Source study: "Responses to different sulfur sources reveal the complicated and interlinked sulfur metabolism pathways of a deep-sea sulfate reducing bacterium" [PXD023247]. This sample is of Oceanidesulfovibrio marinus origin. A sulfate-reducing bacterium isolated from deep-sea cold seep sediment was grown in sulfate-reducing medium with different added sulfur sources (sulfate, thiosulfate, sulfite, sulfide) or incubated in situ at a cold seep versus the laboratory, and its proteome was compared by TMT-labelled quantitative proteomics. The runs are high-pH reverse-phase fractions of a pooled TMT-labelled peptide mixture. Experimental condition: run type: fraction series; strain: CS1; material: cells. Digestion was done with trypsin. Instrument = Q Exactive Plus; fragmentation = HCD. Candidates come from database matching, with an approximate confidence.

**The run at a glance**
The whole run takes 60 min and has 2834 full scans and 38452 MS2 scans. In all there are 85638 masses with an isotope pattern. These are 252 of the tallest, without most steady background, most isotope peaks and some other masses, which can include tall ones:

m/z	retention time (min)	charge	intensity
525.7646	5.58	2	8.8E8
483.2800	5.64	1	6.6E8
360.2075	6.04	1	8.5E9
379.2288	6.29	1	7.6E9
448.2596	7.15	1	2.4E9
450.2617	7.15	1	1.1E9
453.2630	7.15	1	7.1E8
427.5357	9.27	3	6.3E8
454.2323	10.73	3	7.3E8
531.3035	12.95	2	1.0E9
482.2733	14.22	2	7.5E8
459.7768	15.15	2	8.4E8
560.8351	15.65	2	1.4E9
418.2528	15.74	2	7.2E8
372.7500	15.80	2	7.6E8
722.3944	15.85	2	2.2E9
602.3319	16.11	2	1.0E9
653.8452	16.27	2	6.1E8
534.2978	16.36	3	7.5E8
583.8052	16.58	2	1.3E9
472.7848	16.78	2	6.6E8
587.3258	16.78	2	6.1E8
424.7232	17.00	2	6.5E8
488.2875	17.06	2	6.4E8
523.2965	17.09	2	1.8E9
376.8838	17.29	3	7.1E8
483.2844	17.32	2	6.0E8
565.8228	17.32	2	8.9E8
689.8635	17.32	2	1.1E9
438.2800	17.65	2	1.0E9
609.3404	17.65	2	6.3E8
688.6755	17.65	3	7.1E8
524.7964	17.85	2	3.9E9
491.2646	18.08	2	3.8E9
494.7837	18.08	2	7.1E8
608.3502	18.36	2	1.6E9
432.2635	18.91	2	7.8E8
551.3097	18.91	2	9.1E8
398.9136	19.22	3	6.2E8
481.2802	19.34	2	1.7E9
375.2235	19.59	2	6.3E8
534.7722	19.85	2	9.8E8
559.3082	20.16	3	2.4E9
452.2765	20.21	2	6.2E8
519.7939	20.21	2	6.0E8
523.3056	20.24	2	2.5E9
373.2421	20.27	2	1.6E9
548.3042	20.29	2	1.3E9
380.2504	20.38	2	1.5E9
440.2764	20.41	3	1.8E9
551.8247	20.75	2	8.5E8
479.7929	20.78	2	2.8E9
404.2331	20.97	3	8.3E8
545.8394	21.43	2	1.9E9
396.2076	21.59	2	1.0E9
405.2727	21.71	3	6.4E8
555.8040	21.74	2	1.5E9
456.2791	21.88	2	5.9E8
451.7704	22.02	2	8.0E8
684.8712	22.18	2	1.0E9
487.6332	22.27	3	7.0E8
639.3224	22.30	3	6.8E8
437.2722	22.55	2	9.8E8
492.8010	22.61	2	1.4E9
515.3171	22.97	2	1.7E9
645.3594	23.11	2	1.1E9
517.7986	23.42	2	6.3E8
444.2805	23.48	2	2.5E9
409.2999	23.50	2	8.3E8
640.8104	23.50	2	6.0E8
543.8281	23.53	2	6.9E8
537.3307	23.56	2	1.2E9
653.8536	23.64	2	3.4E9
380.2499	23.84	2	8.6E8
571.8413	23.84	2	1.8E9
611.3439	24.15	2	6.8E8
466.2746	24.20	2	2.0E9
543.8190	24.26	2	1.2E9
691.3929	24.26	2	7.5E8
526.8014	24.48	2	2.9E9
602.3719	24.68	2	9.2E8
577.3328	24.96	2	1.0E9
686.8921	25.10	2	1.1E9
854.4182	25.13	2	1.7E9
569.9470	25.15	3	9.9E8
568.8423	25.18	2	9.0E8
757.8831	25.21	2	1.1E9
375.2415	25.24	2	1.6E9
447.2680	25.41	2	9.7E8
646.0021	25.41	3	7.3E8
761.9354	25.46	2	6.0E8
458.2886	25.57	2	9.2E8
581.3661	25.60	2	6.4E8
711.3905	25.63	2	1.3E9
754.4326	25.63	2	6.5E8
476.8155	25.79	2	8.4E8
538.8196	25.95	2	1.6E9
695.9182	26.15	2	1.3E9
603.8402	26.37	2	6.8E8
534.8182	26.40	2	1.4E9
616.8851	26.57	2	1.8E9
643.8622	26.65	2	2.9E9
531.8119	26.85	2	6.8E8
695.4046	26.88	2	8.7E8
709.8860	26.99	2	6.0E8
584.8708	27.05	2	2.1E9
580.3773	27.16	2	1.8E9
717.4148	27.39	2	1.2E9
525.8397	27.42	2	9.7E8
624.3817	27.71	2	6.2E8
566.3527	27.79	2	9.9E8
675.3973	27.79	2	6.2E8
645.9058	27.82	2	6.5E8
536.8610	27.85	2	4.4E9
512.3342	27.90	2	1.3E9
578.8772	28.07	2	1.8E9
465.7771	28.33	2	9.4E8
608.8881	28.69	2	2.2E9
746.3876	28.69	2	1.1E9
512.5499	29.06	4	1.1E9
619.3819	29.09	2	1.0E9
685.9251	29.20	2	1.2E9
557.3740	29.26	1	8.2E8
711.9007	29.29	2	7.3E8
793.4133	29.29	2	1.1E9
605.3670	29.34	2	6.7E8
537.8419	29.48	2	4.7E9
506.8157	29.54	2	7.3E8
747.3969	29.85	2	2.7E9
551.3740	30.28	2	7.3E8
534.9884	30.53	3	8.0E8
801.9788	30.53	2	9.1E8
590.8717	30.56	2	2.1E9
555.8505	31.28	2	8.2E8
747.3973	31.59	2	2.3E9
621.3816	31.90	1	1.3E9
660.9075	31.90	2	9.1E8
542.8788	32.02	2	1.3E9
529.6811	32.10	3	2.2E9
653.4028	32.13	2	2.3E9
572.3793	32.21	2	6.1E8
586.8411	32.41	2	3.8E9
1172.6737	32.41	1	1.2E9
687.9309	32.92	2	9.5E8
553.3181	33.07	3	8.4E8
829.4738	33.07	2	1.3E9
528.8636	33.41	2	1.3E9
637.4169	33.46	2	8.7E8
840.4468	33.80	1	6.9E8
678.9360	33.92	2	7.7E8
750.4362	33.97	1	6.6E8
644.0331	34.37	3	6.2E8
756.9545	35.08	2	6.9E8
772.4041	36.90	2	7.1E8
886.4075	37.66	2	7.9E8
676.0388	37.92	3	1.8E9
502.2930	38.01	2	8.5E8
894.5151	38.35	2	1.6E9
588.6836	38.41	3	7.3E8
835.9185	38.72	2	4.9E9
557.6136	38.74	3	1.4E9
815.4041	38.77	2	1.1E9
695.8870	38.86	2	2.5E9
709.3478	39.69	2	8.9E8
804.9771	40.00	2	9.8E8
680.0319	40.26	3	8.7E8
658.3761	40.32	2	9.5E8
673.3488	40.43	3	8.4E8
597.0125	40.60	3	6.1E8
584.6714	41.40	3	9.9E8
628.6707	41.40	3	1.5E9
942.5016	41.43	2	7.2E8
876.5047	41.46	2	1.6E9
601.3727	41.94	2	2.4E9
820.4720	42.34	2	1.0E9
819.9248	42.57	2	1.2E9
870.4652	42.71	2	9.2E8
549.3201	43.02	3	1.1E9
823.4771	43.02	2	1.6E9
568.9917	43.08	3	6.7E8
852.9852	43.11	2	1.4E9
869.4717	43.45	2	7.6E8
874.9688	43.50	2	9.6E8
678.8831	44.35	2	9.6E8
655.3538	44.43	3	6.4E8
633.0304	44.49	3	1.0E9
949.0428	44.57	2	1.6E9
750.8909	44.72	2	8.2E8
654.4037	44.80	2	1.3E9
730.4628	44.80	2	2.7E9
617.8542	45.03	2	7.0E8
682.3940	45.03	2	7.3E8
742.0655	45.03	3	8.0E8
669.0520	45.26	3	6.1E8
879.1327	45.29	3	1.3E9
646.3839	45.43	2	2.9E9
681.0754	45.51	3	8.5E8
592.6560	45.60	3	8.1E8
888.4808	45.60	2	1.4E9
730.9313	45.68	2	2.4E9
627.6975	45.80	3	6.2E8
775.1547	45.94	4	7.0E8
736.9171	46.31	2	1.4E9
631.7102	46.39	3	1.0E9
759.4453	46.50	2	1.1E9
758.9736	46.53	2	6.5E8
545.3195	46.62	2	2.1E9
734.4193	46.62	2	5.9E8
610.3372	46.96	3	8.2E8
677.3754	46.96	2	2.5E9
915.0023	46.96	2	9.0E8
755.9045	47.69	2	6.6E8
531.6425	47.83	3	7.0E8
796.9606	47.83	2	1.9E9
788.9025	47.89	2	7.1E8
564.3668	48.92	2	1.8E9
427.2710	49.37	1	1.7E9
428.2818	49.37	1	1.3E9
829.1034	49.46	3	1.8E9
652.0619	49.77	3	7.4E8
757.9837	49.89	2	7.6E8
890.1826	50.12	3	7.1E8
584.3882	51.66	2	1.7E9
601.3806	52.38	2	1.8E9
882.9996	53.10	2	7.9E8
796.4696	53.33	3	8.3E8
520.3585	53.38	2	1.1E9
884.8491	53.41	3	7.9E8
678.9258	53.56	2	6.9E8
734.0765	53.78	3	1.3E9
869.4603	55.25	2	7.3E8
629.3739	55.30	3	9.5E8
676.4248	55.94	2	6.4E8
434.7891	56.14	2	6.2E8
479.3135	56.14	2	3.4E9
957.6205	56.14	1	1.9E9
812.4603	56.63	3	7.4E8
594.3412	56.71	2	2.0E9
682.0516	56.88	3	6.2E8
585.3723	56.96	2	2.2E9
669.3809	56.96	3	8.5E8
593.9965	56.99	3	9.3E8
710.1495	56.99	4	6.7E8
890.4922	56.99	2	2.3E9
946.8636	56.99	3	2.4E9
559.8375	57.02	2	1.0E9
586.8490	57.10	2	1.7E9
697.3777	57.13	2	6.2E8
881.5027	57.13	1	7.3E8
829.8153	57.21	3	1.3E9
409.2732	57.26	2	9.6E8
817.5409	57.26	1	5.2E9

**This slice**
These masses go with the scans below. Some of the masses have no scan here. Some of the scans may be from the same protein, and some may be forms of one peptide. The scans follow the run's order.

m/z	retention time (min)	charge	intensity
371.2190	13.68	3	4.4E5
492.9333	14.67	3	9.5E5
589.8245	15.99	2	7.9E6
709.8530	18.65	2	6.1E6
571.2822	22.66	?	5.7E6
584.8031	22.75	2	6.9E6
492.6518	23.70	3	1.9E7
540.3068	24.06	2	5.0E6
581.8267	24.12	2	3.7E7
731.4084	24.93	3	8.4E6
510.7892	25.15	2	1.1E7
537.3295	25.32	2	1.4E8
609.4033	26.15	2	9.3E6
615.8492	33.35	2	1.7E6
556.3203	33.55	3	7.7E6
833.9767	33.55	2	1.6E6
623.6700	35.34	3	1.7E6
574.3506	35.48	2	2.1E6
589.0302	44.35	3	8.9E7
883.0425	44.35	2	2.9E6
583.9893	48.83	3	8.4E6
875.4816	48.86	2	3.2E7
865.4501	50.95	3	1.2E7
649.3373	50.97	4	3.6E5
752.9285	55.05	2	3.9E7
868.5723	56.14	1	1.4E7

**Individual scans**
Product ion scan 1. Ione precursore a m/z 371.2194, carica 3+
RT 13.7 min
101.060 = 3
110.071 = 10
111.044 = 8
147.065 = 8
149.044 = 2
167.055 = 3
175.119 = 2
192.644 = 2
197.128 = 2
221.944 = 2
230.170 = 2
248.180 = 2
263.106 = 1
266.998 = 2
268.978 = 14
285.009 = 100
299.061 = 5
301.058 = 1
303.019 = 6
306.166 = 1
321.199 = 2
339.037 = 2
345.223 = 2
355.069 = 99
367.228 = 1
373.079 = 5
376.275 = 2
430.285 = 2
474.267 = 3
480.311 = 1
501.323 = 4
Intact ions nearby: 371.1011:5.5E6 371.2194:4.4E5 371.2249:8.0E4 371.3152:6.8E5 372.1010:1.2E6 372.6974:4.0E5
Peptide call: [TMT6plex]-ISAHEGLR, probability 0.80
Matched peaks: {"imm. H": 110.071, "b3": 501.323, "y4": 474.267, "y1": 175.119, "y3": 345.223, "b2": 430.285, "tag ion": 230.170, "y5(2+)": 306.166}

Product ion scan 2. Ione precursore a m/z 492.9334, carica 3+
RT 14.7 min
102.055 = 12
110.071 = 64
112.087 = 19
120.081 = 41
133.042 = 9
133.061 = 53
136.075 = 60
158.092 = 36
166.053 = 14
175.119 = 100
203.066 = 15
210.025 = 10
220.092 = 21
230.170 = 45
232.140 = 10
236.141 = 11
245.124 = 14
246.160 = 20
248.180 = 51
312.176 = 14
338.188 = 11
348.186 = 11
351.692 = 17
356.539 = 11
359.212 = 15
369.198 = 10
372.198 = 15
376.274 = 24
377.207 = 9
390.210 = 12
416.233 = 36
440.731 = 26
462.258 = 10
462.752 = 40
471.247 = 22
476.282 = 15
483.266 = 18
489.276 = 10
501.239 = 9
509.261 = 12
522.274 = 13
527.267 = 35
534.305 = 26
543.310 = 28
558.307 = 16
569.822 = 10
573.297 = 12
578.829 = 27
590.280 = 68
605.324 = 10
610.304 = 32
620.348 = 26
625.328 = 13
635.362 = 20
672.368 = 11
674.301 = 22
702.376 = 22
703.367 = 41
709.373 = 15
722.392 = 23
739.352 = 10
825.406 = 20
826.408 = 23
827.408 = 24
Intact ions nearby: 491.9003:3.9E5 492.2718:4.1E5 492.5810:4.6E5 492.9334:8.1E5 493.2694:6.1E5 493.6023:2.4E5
Peptide call: unidentified

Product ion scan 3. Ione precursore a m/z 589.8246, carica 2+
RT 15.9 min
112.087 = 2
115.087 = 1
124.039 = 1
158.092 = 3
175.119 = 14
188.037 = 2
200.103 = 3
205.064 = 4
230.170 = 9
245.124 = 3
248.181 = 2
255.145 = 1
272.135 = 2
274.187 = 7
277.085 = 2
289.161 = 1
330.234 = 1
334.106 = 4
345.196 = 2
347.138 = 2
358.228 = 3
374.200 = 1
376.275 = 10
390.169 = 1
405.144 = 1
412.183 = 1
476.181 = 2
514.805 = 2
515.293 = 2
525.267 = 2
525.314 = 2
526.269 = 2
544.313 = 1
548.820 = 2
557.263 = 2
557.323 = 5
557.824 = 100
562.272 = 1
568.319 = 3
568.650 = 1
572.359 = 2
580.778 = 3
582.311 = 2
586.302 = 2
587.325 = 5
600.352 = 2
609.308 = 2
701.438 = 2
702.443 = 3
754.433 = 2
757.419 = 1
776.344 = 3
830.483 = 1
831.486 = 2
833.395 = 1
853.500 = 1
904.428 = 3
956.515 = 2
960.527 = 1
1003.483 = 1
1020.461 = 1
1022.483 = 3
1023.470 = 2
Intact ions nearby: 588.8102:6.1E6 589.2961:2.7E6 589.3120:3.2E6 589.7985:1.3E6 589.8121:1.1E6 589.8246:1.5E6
Peptide call: [TMT6plex]-QLEM[Oxidation]AVSR, probability 0.90
Matched peaks: {"parent-CH4SO(2+)": 557.824, "y1": 175.119, "tag ion": 230.170, "y2-NH3": 245.124, "b1": 358.228, "y1-NH3": 158.092, "y5-CH4SO": 515.293, "b3": 600.352, "imm. R-NH3": 112.087, "a3": 572.359, "b5-CH4SO": 754.433, "y5-NH3": 562.272, "y7-CH4SO": 757.419, "a1": 330.234, "b6-CH4SO": 853.500}

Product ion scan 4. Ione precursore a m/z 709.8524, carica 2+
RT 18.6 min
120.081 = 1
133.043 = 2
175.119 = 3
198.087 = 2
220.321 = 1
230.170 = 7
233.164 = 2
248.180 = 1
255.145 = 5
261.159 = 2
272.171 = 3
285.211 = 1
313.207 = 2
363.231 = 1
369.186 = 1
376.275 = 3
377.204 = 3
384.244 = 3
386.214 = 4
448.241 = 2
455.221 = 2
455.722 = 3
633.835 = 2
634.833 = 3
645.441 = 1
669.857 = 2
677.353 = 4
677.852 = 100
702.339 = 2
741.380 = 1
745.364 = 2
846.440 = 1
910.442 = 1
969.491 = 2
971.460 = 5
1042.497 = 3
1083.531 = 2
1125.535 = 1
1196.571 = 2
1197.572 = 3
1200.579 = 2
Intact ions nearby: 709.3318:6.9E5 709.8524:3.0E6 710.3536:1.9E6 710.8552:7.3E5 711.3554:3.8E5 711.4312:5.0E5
Peptide call: [TMT6plex]-M[Oxidation]APEMVENPR, probability 0.99
Matched peaks: {"parent-CH4SO(2+)": 677.852, "tag ion": 230.170, "y2-NH3": 255.145, "y8": 971.460, "y3": 386.214, "b2-CH4SO": 384.244, "y2": 272.171, "y1": 175.119, "y9": 1042.497, "b1": 377.204, "b2": 448.241, "b8-CH4SO": 1083.531, "b7-CH4SO": 969.491, "y6": 745.364, "y3-NH3": 369.186, "b5-CH4SO": 741.380}

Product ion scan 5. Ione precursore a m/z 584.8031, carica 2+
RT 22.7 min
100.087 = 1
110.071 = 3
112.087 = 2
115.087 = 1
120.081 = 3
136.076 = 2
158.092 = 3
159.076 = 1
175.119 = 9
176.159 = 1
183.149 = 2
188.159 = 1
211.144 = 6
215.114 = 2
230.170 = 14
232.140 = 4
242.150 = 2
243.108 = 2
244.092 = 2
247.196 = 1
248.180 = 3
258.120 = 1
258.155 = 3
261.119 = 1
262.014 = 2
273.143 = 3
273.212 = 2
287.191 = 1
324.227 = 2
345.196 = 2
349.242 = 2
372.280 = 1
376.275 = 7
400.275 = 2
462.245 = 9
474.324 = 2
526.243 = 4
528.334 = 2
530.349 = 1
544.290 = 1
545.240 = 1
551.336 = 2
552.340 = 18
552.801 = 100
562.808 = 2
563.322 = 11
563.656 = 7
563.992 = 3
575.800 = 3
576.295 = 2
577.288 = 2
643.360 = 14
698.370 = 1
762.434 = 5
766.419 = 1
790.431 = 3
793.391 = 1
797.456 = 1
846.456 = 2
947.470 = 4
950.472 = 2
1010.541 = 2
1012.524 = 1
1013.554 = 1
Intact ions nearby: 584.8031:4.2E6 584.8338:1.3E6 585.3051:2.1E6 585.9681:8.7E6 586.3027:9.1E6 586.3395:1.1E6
Peptide call: [TMT6plex]-GLQDFM[Oxidation]GR, probability 0.99
Matched peaks: {"parent-CH4SO(2+)": 552.801, "tag ion": 230.170, "b4": 643.360, "y4-CH4SO": 462.245, "y1": 175.119, "a5": 762.434, "y2": 232.140, "y4": 526.243, "imm. F": 120.081, "parent-H2O(2+)": 575.800, "y1-NH3": 158.092, "b5": 790.431, "y2-NH3": 215.114, "imm. R-NH3": 112.087, "parent-NH3(2+)": 576.295, "b2": 400.275, "b3": 528.334, "b1": 287.191, "a2": 372.280}

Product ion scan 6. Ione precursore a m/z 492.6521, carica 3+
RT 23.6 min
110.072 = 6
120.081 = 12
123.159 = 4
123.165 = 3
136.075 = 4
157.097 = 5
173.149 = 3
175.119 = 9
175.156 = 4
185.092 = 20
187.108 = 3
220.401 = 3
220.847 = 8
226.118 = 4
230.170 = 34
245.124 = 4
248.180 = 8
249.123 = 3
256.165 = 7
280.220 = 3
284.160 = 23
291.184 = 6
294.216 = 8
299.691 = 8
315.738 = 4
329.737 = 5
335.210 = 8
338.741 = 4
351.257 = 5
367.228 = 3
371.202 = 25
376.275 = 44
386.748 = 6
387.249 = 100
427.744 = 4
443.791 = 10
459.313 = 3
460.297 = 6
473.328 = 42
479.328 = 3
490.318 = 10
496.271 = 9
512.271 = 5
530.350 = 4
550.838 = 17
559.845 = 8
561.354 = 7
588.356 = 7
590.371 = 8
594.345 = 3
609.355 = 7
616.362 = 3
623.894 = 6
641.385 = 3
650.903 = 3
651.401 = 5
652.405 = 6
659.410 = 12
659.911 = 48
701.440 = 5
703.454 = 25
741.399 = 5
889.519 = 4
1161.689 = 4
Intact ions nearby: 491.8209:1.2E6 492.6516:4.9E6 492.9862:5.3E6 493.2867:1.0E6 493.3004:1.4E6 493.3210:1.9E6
Peptide call: [TMT6plex]-K[TMT6plex]ADLVDK[TMT6plex], probability 0.98
Matched peaks: {"b3(2+)": 387.249, "y1": 376.275, "tag ion": 230.170, "y4": 703.454, "b6(2+)": 550.838, "b4(2+)": 443.791, "y3": 590.371, "b1(2+)": 294.216, "b2(2+)": 329.737, "y6": 889.519}

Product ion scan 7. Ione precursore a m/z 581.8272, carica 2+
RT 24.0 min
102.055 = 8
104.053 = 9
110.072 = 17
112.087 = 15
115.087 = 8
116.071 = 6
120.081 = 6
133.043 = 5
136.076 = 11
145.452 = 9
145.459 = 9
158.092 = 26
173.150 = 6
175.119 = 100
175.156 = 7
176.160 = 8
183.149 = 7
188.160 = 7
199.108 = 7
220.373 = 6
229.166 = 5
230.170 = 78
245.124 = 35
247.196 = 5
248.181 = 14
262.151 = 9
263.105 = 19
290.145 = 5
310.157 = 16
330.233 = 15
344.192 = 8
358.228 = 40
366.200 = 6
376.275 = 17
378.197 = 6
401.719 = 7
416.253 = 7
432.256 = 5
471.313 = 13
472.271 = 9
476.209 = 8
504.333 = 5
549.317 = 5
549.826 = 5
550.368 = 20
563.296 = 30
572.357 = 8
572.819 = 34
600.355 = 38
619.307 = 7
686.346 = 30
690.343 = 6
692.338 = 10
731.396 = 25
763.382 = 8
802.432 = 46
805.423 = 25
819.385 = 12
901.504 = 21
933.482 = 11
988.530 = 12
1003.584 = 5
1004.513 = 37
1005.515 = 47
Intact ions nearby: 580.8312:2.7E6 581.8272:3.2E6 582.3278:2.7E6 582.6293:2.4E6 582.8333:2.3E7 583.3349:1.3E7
Against scan 3, the neutral mass is about 15.99 Da lighter. The peaks in common include that scan's b1, b3 and y1.
Peptide call: [TMT6plex]-QLEMAVSR, probability 0.99
Matched peaks: {"y1": 175.119, "tag ion": 230.170, "b5": 802.432, "b1": 358.228, "b3": 600.355, "y2-NH3": 245.124, "parent-H2O(2+)": 572.819, "y5": 563.296, "y1-NH3": 158.092, "b4": 731.396, "y7": 805.423, "b6": 901.504, "imm. R-NH3": 112.087, "a1": 330.233, "b2": 471.313, "b7": 988.530, "y6": 692.338, "imm. M": 104.053, "y2": 262.151, "a3": 572.357, "imm. E": 102.055, "y3-NH3": 344.192, "y4": 432.256}
Looks chimeric with: [TMT6plex]-NQM[Oxidation]AELQPIGEDR, 3+, precursor 582.63. Ions: y2 290.145, b2 472.271, y4 476.209, b3 619.307, y6 686.346, b4 690.343, b5 819.385

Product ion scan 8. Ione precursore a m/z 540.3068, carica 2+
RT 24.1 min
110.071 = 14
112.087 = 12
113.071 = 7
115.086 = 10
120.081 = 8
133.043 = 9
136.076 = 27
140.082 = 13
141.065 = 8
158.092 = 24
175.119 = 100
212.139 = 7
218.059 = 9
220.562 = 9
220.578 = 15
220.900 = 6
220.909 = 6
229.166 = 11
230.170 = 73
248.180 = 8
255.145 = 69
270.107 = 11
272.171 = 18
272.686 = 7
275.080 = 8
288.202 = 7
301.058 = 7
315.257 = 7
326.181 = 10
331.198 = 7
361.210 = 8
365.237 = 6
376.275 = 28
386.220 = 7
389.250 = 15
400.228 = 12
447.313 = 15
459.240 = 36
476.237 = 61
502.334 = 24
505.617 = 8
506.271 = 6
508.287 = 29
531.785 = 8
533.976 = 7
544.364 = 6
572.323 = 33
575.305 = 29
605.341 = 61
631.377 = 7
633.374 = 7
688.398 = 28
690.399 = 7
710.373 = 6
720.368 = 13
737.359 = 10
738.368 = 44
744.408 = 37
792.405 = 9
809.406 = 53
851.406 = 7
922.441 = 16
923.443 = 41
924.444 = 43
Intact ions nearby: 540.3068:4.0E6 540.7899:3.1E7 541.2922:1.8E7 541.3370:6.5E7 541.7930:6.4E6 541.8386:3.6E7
Peptide call: [TMT6plex]-LNDLYGR, probability 0.50 / [TMT6plex]-INN[Deamidated]GYLR, probability 0.10
Matched peaks, assuming the first: {"y1": 175.119, "tag ion": 230.170, "b3": 572.323, "y4": 508.287, "imm. Y": 136.076, "y1-NH3": 158.092, "imm. R-NH3": 112.087, "y6": 737.359, "parent-NH3(2+)": 531.785, "a1": 315.257}

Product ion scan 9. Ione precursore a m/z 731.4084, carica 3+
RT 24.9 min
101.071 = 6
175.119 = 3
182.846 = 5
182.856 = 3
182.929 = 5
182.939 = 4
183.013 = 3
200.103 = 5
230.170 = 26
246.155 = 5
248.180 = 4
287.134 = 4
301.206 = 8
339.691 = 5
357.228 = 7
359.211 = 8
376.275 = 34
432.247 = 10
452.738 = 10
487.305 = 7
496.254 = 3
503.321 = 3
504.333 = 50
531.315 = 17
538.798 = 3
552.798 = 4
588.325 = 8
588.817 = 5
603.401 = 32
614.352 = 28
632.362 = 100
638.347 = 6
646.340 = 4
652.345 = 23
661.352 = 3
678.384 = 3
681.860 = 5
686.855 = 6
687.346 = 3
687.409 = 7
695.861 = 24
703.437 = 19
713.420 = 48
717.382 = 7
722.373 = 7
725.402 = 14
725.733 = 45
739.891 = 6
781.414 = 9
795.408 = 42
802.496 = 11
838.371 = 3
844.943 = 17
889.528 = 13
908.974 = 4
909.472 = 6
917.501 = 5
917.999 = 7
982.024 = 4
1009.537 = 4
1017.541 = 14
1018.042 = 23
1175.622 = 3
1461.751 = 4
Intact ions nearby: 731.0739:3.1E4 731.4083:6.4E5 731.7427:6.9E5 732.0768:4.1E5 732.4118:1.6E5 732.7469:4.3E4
Peptide call: [TMT6plex]-EYRPESLAQSAQVQK[TMT6plex], probability 0.99
Matched peaks: {"y2": 504.333, "parent-NH3(3+)": 725.733, "b12(2+)": 795.408, "y1": 376.275, "y3": 603.401, "tag ion": 230.170, "b10(2+)": 695.861, "b9(2+)": 652.345, "b13(2+)": 844.943, "parent-H2O(3+)": 725.402, "y6": 889.528, "y5": 802.496, "b5(2+)": 452.738, "b1": 359.211, "y14(2+) isotope": 917.999, "b11-H2O(2+)": 722.373, "y2-NH3": 487.305, "b10-H2O(2+)": 686.855, "b14(2+) isotope": 909.472, "imm. Q": 101.071, "int(AQ)": 200.103, "b3(2+)": 339.691, "y14(2+)": 917.501, "b14(2+)": 908.974, "b7(2+)": 552.798, "b11": 1461.751, "int(AQS)": 287.134, "b8": 1175.622, "b3-NH3": 661.352, "b6(2+)": 496.254, "b10-NH3(2+)": 687.346}

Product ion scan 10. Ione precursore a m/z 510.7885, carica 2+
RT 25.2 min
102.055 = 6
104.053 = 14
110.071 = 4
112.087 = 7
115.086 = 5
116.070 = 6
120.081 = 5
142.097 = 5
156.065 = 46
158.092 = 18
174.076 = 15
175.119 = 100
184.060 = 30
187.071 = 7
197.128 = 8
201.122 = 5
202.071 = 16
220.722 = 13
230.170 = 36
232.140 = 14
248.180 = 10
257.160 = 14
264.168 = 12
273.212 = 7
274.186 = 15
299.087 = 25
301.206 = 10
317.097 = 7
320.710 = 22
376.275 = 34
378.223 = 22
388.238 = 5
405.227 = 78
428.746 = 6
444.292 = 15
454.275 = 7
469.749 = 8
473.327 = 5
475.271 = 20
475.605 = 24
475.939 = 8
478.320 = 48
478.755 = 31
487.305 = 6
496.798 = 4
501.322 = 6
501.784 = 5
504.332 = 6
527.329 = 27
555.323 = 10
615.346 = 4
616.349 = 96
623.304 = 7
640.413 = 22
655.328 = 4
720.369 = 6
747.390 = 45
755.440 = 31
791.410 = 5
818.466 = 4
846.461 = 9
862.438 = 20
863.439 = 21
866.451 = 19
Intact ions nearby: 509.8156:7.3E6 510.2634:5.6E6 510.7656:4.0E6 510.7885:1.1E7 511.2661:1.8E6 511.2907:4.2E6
Peptide call: [TMT6plex]-ASLDMVR, probability 0.99
Matched peaks: {"y1": 175.119, "b4": 616.349, "y3": 405.227, "b5": 747.390, "tag ion": 230.170, "y1-NH3": 158.092, "y2": 274.186, "imm. M": 104.053, "y2-NH3": 257.160, "b1": 301.206, "b6": 846.461, "imm. R-NH3": 112.087, "a1": 273.212, "y6": 720.369, "b3": 501.322, "a3": 473.327, "parent-H2O(2+)": 501.784, "b2": 388.238, "a6": 818.466}

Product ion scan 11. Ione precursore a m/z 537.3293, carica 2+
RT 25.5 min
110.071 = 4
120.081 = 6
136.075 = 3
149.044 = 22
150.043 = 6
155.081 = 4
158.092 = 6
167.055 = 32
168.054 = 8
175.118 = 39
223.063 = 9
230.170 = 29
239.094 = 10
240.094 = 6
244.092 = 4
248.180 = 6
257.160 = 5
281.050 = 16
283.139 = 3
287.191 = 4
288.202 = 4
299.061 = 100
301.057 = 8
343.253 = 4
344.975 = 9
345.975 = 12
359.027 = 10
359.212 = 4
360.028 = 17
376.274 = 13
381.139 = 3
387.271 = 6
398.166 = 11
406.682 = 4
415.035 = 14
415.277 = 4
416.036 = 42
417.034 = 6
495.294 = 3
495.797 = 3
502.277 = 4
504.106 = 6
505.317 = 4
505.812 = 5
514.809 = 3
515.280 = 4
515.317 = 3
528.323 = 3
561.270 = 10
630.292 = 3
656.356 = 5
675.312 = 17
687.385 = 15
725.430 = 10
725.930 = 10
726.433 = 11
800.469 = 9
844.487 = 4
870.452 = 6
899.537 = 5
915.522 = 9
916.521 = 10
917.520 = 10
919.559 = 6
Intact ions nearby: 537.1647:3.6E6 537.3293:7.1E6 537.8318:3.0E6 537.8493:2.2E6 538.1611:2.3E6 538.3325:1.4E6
Peptide call: [TMT6plex]-GIGTEIVR, probability 0.40 / [TMT6plex]-TIENLVR, probability 0.05
Matched peaks, assuming the first: {"y1": 175.118, "tag ion": 230.170, "b5": 687.385, "b6": 800.469, "y1-NH3": 158.092, "y3": 387.271, "b7": 899.537, "y2-NH3": 257.160, "b1": 287.191, "parent-H2O(2+)": 528.323}

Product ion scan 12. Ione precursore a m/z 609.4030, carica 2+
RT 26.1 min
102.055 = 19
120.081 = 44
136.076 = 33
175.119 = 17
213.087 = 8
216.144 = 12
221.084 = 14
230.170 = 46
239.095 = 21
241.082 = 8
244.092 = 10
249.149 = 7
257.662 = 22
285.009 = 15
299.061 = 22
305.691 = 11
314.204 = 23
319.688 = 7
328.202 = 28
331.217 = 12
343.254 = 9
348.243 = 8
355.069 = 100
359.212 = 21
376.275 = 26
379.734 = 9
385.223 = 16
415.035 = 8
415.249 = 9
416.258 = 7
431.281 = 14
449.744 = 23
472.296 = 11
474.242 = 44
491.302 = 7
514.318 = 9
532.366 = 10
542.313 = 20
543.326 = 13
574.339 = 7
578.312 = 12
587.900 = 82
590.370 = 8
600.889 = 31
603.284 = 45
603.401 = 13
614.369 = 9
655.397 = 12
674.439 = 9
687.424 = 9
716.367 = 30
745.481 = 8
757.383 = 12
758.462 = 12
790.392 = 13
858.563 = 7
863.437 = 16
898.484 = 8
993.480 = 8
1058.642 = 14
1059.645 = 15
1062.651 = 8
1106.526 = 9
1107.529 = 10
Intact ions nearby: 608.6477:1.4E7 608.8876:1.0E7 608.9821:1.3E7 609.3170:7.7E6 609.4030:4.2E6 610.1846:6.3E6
Peptide call: no peptide assigned
Several fragments fit a peptide of similar m/z: [TMT6plex]-ELAAAGVK[TMT6plex], 2+, precursor 608.89. Ions: y1 376.275, b2 472.296, y3 532.366, y4 603.401, b4 614.369, y5 674.439, y6 745.481, y7 858.563

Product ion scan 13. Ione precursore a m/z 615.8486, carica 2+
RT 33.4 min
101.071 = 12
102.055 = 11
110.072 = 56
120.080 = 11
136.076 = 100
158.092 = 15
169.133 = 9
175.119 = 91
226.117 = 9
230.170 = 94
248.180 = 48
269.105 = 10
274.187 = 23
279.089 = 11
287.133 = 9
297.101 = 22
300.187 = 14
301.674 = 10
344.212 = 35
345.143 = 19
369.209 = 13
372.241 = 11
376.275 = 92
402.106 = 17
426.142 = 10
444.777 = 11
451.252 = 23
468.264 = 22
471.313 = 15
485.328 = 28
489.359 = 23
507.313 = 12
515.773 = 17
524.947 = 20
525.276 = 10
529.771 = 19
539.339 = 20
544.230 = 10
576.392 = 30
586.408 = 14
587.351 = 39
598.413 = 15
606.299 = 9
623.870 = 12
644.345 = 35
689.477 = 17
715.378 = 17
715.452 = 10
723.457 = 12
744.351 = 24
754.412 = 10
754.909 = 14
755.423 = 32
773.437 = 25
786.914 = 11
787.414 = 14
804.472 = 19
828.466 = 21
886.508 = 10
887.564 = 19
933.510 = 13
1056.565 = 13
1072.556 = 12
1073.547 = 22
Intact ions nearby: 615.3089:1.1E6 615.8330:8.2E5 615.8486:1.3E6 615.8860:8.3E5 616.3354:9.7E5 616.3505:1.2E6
Peptide call: [TMT6plex]-GELDALVER, probability 0.70
Matched peaks: {"tag ion": 230.170, "y1": 175.119, "y5": 587.351, "b4": 644.345, "b6": 828.466, "b5": 715.378, "y1-NH3": 158.092, "imm. E": 102.055, "y2-NH3": 287.133}

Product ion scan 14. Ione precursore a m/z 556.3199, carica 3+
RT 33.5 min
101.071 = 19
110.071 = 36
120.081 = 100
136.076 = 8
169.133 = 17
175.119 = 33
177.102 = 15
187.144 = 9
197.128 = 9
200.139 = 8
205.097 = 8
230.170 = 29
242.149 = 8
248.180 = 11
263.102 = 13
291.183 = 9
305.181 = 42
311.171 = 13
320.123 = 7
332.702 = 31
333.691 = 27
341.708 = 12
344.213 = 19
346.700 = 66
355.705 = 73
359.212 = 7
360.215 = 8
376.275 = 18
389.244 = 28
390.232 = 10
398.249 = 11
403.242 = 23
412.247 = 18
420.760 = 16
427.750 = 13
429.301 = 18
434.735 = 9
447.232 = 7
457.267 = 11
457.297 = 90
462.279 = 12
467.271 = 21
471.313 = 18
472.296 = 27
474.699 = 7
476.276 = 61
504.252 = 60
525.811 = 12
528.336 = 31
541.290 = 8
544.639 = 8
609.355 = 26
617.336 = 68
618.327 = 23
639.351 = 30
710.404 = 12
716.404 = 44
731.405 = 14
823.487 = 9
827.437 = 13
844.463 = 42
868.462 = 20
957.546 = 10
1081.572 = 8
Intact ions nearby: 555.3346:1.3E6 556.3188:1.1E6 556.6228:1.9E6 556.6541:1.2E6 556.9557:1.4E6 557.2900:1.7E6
Peptide call: [TMT6plex]-IEHTLQVLGNASR, probability 0.99
Matched peaks: {"b4(2+)": 355.705, "y6": 617.336, "b4-H2O(2+)": 346.700, "b6(2+)": 476.276, "y5": 504.252, "y7": 716.404, "b3(2+)": 305.181, "y8": 844.463, "imm. H": 110.071, "y1": 175.119, "tag ion": 230.170, "b2": 472.296, "b3": 609.355, "b5-H2O(2+)": 403.242, "b6-H2O(2+)": 467.271, "imm. Q": 101.071, "b5(2+)": 412.247, "y8-NH3": 827.437, "b4": 710.404, "b7(2+)": 525.811, "y9": 957.546, "b5": 823.487, "int(LQ)": 242.149, "y4": 447.232}

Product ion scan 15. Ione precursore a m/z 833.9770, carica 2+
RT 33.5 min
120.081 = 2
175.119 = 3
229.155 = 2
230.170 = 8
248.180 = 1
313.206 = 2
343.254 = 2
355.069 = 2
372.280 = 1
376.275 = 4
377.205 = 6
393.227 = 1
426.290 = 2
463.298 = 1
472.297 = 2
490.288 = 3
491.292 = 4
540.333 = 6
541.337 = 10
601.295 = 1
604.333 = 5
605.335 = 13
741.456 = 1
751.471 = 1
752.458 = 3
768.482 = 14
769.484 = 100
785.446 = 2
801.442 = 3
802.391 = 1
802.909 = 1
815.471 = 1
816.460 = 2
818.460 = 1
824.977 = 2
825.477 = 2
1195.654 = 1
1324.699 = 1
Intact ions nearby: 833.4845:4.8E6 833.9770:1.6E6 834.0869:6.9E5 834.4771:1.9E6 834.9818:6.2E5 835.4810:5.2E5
Peptide call: [TMT6plex]-IEHTLQVLGNASR, probability 0.90
Matched peaks: {"tag ion": 230.170, "y1": 175.119, "b2": 472.297, "b1": 343.254, "parent-H2O(2+) isotope": 825.477, "parent-H2O(2+)": 824.977, "y11": 1195.654, "y12": 1324.699}

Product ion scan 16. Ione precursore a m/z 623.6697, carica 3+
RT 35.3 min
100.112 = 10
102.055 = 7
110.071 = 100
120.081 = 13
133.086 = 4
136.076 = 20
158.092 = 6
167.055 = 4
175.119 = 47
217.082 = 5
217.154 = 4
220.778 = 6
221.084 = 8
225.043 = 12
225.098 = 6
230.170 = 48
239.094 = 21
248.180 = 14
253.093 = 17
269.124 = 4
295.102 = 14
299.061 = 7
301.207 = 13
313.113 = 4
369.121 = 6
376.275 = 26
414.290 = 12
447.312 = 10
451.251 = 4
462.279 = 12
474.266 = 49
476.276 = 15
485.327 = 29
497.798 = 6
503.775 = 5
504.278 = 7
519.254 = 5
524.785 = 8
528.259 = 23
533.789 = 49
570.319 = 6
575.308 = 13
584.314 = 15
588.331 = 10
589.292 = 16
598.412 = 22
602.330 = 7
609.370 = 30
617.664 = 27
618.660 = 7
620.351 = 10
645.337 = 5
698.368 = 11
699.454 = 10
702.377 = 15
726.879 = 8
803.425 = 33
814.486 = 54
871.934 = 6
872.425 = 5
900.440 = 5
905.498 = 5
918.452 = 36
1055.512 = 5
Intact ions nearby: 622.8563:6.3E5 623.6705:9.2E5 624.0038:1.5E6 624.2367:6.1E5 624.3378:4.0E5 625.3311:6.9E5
Peptide call: [TMT6plex]-AIALTDHDTLDGLER, probability 0.99
Matched peaks: {"imm. H": 110.071, "b6": 814.486, "y4": 474.266, "b8(2+)": 533.789, "tag ion": 230.170, "y1": 175.119, "y8": 918.452, "y7": 803.425, "b3": 485.327, "parent-H2O(3+)": 617.664, "y9(2+)": 528.259, "b4": 598.412, "int(DH)": 253.093, "y5": 589.292, "b9(2+)": 584.314, "y6": 702.377, "b7(2+)": 476.276, "b9-H2O(2+)": 575.308, "b1": 301.207, "b2": 414.290, "b11(2+)": 698.368, "b5": 699.454, "b8-H2O(2+)": 524.785, "b12(2+)": 726.879, "imm. E": 102.055, "y1-NH3": 158.092, "int(DH-CO)": 225.098, "y9-H2O(2+)": 519.254, "int(TD)": 217.082, "y9": 1055.512, "y8-H2O": 900.440}

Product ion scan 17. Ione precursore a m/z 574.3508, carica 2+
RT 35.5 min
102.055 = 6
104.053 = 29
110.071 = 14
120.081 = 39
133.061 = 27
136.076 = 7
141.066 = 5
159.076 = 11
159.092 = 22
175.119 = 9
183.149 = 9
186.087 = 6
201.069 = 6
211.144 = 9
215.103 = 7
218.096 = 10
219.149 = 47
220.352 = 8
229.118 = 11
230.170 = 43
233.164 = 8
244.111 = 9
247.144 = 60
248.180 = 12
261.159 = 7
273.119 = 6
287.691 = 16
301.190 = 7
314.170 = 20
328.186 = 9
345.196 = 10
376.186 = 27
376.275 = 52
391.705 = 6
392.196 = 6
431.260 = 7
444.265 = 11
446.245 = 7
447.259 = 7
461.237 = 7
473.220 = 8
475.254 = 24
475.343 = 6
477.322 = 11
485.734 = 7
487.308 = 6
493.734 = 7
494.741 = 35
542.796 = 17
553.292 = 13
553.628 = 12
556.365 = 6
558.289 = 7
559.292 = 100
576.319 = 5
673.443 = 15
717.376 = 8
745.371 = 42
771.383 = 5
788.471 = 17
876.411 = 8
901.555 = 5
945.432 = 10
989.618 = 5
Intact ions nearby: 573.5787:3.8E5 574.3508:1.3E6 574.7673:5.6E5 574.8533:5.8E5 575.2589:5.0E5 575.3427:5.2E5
Peptide call: VFIDVPTK[TMT6plex], probability 0.99
Matched peaks: {"b2": 247.144, "y1": 376.275, "a2": 219.149, "tag ion": 230.170, "imm. F": 120.081, "int(FID)": 376.186, "b4": 475.254, "y5": 788.471, "y4": 673.443, "y2": 477.322, "int(IDV)": 328.186, "a4": 447.259, "y3-H2O": 556.365, "y6": 901.555}

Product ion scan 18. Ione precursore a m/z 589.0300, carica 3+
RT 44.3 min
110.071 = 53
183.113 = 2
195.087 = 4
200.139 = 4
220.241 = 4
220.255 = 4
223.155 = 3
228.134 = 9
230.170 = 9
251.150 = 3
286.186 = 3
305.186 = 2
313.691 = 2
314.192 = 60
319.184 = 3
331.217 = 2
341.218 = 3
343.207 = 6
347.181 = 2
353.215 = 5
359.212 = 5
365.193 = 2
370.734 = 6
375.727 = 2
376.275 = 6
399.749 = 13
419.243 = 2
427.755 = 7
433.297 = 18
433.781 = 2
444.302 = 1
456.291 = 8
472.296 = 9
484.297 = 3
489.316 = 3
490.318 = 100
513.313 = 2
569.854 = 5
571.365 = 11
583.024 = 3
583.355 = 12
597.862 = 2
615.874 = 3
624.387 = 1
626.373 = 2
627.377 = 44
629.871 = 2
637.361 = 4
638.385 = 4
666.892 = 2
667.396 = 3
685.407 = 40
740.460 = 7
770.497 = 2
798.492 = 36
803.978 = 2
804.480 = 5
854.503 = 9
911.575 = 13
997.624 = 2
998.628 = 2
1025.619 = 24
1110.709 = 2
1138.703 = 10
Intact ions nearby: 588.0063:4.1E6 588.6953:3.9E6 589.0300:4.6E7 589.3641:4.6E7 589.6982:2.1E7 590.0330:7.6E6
Peptide call: [TMT6plex]-EIVNLLNLHGGK[TMT6plex], probability 0.99
Matched peaks: {"y3": 490.318, "y4(2+)": 314.192, "imm. H": 110.071, "y4": 627.377, "b4": 685.407, "b5": 798.492, "b7": 1025.619, "y2": 433.297, "b6": 911.575, "parent-NH3(3+)": 583.355, "b3": 571.365, "b8": 1138.703, "int(NL)": 228.134, "tag ion": 230.170, "b2": 472.296, "y6": 854.503, "y5": 740.460, "y6(2+)": 427.755, "y5(2+)": 370.734, "y1": 376.275, "b1": 359.212, "int(HG)": 195.087, "int(NL-CO)": 200.139, "b9(2+)": 638.385, "int(LH)": 251.150, "y7(2+)": 484.297, "int(LH-CO)": 223.155, "parent-H2O(3+)": 583.024, "b4-H2O": 667.396, "int(NLL)": 341.218, "b10(2+)": 666.892, "y6-NH3(2+)": 419.243, "b9-NH3(2+)": 629.871, "a5": 770.497, "a1": 331.217, "a7 isotope": 998.628, "y9(2+)": 597.862, "a7": 997.624, "a8": 1110.709, "int(NLH)": 365.193, "a2": 444.302}

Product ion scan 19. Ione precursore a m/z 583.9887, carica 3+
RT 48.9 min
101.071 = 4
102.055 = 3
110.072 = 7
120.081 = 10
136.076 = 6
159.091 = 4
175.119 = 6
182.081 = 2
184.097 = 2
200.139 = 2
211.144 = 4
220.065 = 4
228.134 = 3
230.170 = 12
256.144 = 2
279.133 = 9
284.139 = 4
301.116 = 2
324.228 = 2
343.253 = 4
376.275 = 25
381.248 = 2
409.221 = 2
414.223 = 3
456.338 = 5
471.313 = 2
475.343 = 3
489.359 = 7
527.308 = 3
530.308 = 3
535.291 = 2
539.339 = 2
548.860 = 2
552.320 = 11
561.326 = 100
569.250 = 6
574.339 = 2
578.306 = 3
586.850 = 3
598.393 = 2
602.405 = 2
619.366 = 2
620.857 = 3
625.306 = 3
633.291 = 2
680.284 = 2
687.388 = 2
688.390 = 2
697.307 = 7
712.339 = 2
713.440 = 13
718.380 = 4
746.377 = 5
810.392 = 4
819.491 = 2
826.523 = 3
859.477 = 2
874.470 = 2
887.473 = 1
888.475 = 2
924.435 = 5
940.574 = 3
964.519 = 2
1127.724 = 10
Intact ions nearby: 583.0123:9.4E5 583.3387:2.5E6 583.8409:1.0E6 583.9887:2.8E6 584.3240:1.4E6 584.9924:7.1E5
Peptide call: [TMT6plex]-LLEQLNIQC[Carbamidomethyl]SFR, probability 0.99
Matched peaks: {"b4": 713.440, "tag ion": 230.170, "imm. F": 120.081, "y5": 697.307, "y4": 569.250, "y1": 175.119, "b2": 456.338, "y7": 924.435, "y6": 810.392, "b1": 343.253, "imm. Q": 101.071, "imm. E": 102.055, "b6": 940.574, "b5": 826.523, "y3": 409.221, "y5-NH3": 680.284}

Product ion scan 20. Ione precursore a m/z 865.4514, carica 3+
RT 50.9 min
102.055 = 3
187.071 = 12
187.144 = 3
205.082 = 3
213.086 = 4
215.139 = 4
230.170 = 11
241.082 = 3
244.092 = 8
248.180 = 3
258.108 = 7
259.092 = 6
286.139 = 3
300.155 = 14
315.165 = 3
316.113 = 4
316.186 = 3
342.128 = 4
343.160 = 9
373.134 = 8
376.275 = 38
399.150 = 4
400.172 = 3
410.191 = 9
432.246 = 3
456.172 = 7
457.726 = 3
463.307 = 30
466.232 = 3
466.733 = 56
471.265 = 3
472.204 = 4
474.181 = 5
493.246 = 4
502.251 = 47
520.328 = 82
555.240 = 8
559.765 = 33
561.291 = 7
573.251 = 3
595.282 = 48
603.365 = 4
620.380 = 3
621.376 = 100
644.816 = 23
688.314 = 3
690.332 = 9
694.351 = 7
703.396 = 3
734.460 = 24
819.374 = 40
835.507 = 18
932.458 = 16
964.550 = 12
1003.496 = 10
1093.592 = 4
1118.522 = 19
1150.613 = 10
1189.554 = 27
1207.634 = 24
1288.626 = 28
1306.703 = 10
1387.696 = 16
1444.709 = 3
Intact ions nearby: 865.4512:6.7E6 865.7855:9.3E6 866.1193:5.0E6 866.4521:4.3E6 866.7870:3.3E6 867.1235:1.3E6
Peptide call: [TMT6plex]-MAEEELADAVVGGEETITGSK[TMT6plex], probability 0.99
Matched peaks: {"y4": 621.376, "y3": 520.328, "b5": 819.374, "y1": 376.275, "y2": 463.307, "b10": 1288.626, "b9": 1189.554, "y10": 1207.634, "y5": 734.460, "b8": 1118.522, "y6": 835.507, "b11": 1387.696, "b6": 932.458, "int(LAD)": 300.155, "y7": 964.550, "int(AD)": 187.071, "tag ion": 230.170, "y11": 1306.703, "y9": 1150.613, "b7": 1003.496, "int(VGGE)": 343.160, "b4": 690.332, "int(GGEE)": 373.134, "int(GGE)": 244.092, "int(ADA)": 258.108, "b3": 561.291, "int(EE)": 259.092, "int(TI)": 215.139, "y4-H2O": 603.365, "int(GEE)": 316.113, "y8": 1093.592, "imm. E": 102.055, "int(EE-H2O)": 241.082, "b12": 1444.709, "int(TIT)": 316.186, "int(TI-CO)": 187.144, "y12(2+)": 703.396, "b2": 432.246, "int(DAV)": 286.139}

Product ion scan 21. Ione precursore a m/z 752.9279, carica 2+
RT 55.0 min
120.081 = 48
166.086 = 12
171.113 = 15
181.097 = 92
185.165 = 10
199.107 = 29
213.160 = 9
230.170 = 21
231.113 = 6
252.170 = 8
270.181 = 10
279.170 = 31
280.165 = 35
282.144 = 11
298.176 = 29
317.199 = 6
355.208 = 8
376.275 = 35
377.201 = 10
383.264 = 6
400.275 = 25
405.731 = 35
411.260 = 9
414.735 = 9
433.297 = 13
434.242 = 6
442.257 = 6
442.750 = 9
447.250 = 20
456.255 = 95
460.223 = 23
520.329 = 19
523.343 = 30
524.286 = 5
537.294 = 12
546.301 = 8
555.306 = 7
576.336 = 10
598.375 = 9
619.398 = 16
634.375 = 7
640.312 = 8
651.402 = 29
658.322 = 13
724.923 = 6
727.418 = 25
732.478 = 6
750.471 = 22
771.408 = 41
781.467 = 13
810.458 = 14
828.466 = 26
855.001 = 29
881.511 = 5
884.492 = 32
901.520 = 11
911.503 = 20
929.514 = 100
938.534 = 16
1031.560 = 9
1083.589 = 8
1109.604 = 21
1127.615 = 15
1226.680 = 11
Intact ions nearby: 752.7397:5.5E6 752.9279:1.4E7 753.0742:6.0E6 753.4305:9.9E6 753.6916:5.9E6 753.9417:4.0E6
Peptide call: [TMT6plex]-GLPTETTPTVLF, probability 0.99
Matched peaks: {"b7": 929.514, "imm. F": 120.081, "int(PTV-H2O)": 280.165, "y2": 279.170, "int(PTV)": 298.176, "b6": 828.466, "b2": 400.275, "b5": 727.418, "b9-H2O": 1109.604, "tag ion": 230.170, "b7-H2O": 911.503, "b9": 1127.615, "b6-H2O": 810.458, "y1": 166.086, "b10": 1226.680, "a7": 901.520, "y5": 576.336, "int(PTVL)": 411.260, "b4": 598.375}

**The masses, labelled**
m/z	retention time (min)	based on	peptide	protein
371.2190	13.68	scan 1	[TMT6plex]-ISAHEGLR (uncertain)	Methyltransferase domain-containing protein (A0A6P1ZCB1), if the peptide is right
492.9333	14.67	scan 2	unassigned	-
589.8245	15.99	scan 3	[TMT6plex]-QLEM[Oxidation]AVSR	argB
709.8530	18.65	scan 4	[TMT6plex]-M[Oxidation]APEMVENPR	Serine/threonine protein kinase (A0ABX6NGU4)
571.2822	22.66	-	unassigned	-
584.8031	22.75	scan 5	[TMT6plex]-GLQDFM[Oxidation]GR	Methyltransferase domain-containing protein (A0A6P1ZCB1)
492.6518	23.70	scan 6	[TMT6plex]-K[TMT6plex]ADLVDK[TMT6plex]	Uncharacterized protein (A0ABX6NL32)
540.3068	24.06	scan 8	[TMT6plex]-LNDLYGR (only a guess)	Phosphate acetyltransferase (A0ABX6NIH9), if the peptide is right
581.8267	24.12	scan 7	[TMT6plex]-QLEMAVSR	argB
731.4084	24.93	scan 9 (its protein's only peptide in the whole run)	[TMT6plex]-EYRPESLAQSAQVQK[TMT6plex]	Pentapeptide repeat-containing protein (A0ABX6NK36) (rests on one peptide)
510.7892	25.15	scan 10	[TMT6plex]-ASLDMVR	HD domain-containing protein (A0ABX6ND55)
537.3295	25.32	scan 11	[TMT6plex]-GIGTEIVR (only a guess)	argB, if the peptide is right
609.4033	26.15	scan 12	unassigned	-
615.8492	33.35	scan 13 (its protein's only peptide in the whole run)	[TMT6plex]-GELDALVER (uncertain)	hflB, if the peptide is right (rests on one peptide)
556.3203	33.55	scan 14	[TMT6plex]-IEHTLQVLGNASR	HD domain-containing protein (A0ABX6ND55)
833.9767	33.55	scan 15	[TMT6plex]-IEHTLQVLGNASR	HD domain-containing protein (A0ABX6ND55)
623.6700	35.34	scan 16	[TMT6plex]-AIALTDHDTLDGLER	PHP domain-containing protein (A0A6P1ZKV6)
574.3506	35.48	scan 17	VFIDVPTK[TMT6plex]	Uncharacterized protein (A0ABX6NL32)
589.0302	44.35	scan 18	[TMT6plex]-EIVNLLNLHGGK[TMT6plex]	argB
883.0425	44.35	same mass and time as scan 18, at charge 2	[TMT6plex]-EIVNLLNLHGGK[TMT6plex]	argB
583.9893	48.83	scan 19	[TMT6plex]-LLEQLNIQC[Carbamidomethyl]SFR	argB
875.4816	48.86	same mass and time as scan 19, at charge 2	[TMT6plex]-LLEQLNIQC[Carbamidomethyl]SFR	argB
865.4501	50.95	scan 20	[TMT6plex]-MAEEELADAVVGGEETITGSK[TMT6plex]	Serine/threonine protein kinase (A0ABX6NGU4)
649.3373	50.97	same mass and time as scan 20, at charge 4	[TMT6plex]-MAEEELADAVVGGEETITGSK[TMT6plex]	Serine/threonine protein kinase (A0ABX6NGU4)
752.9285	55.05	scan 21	[TMT6plex]-GLPTETTPTVLF	PHP domain-containing protein (A0A6P1ZKV6)
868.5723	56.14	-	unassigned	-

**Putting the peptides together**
- Scans 3, 7, 18 and 19: 3 peptides of Acetylglutamate kinase (argB, A0A6P1ZMI7). These scans cover residues 74-85, 110-121 and 137-144 of its 297 residues. Scan 11 may belong here too.
- Scans 4 and 20: 2 peptides of Serine/threonine protein kinase (E8L03_11370, A0ABX6NGU4). These scans cover residues 161-181 and 190-199 of its 362 residues.
- Scans 6 and 17: 2 peptides of Uncharacterized protein (E8L03_18210, A0ABX6NL32). These scans cover residues 47-54 and 116-122 of its 144 residues.
- Scans 10, 14 and 15: 2 peptides of HD domain-containing protein (E8L03_06045, A0ABX6ND55). These scans cover residues 95-107 and 293-299 of its 341 residues.
- Scans 16 and 21: 2 peptides of PHP domain-containing protein (DQK91_09985, A0A6P1ZKV6). These scans cover residues 33-47 and 283-294 of its 294 residues.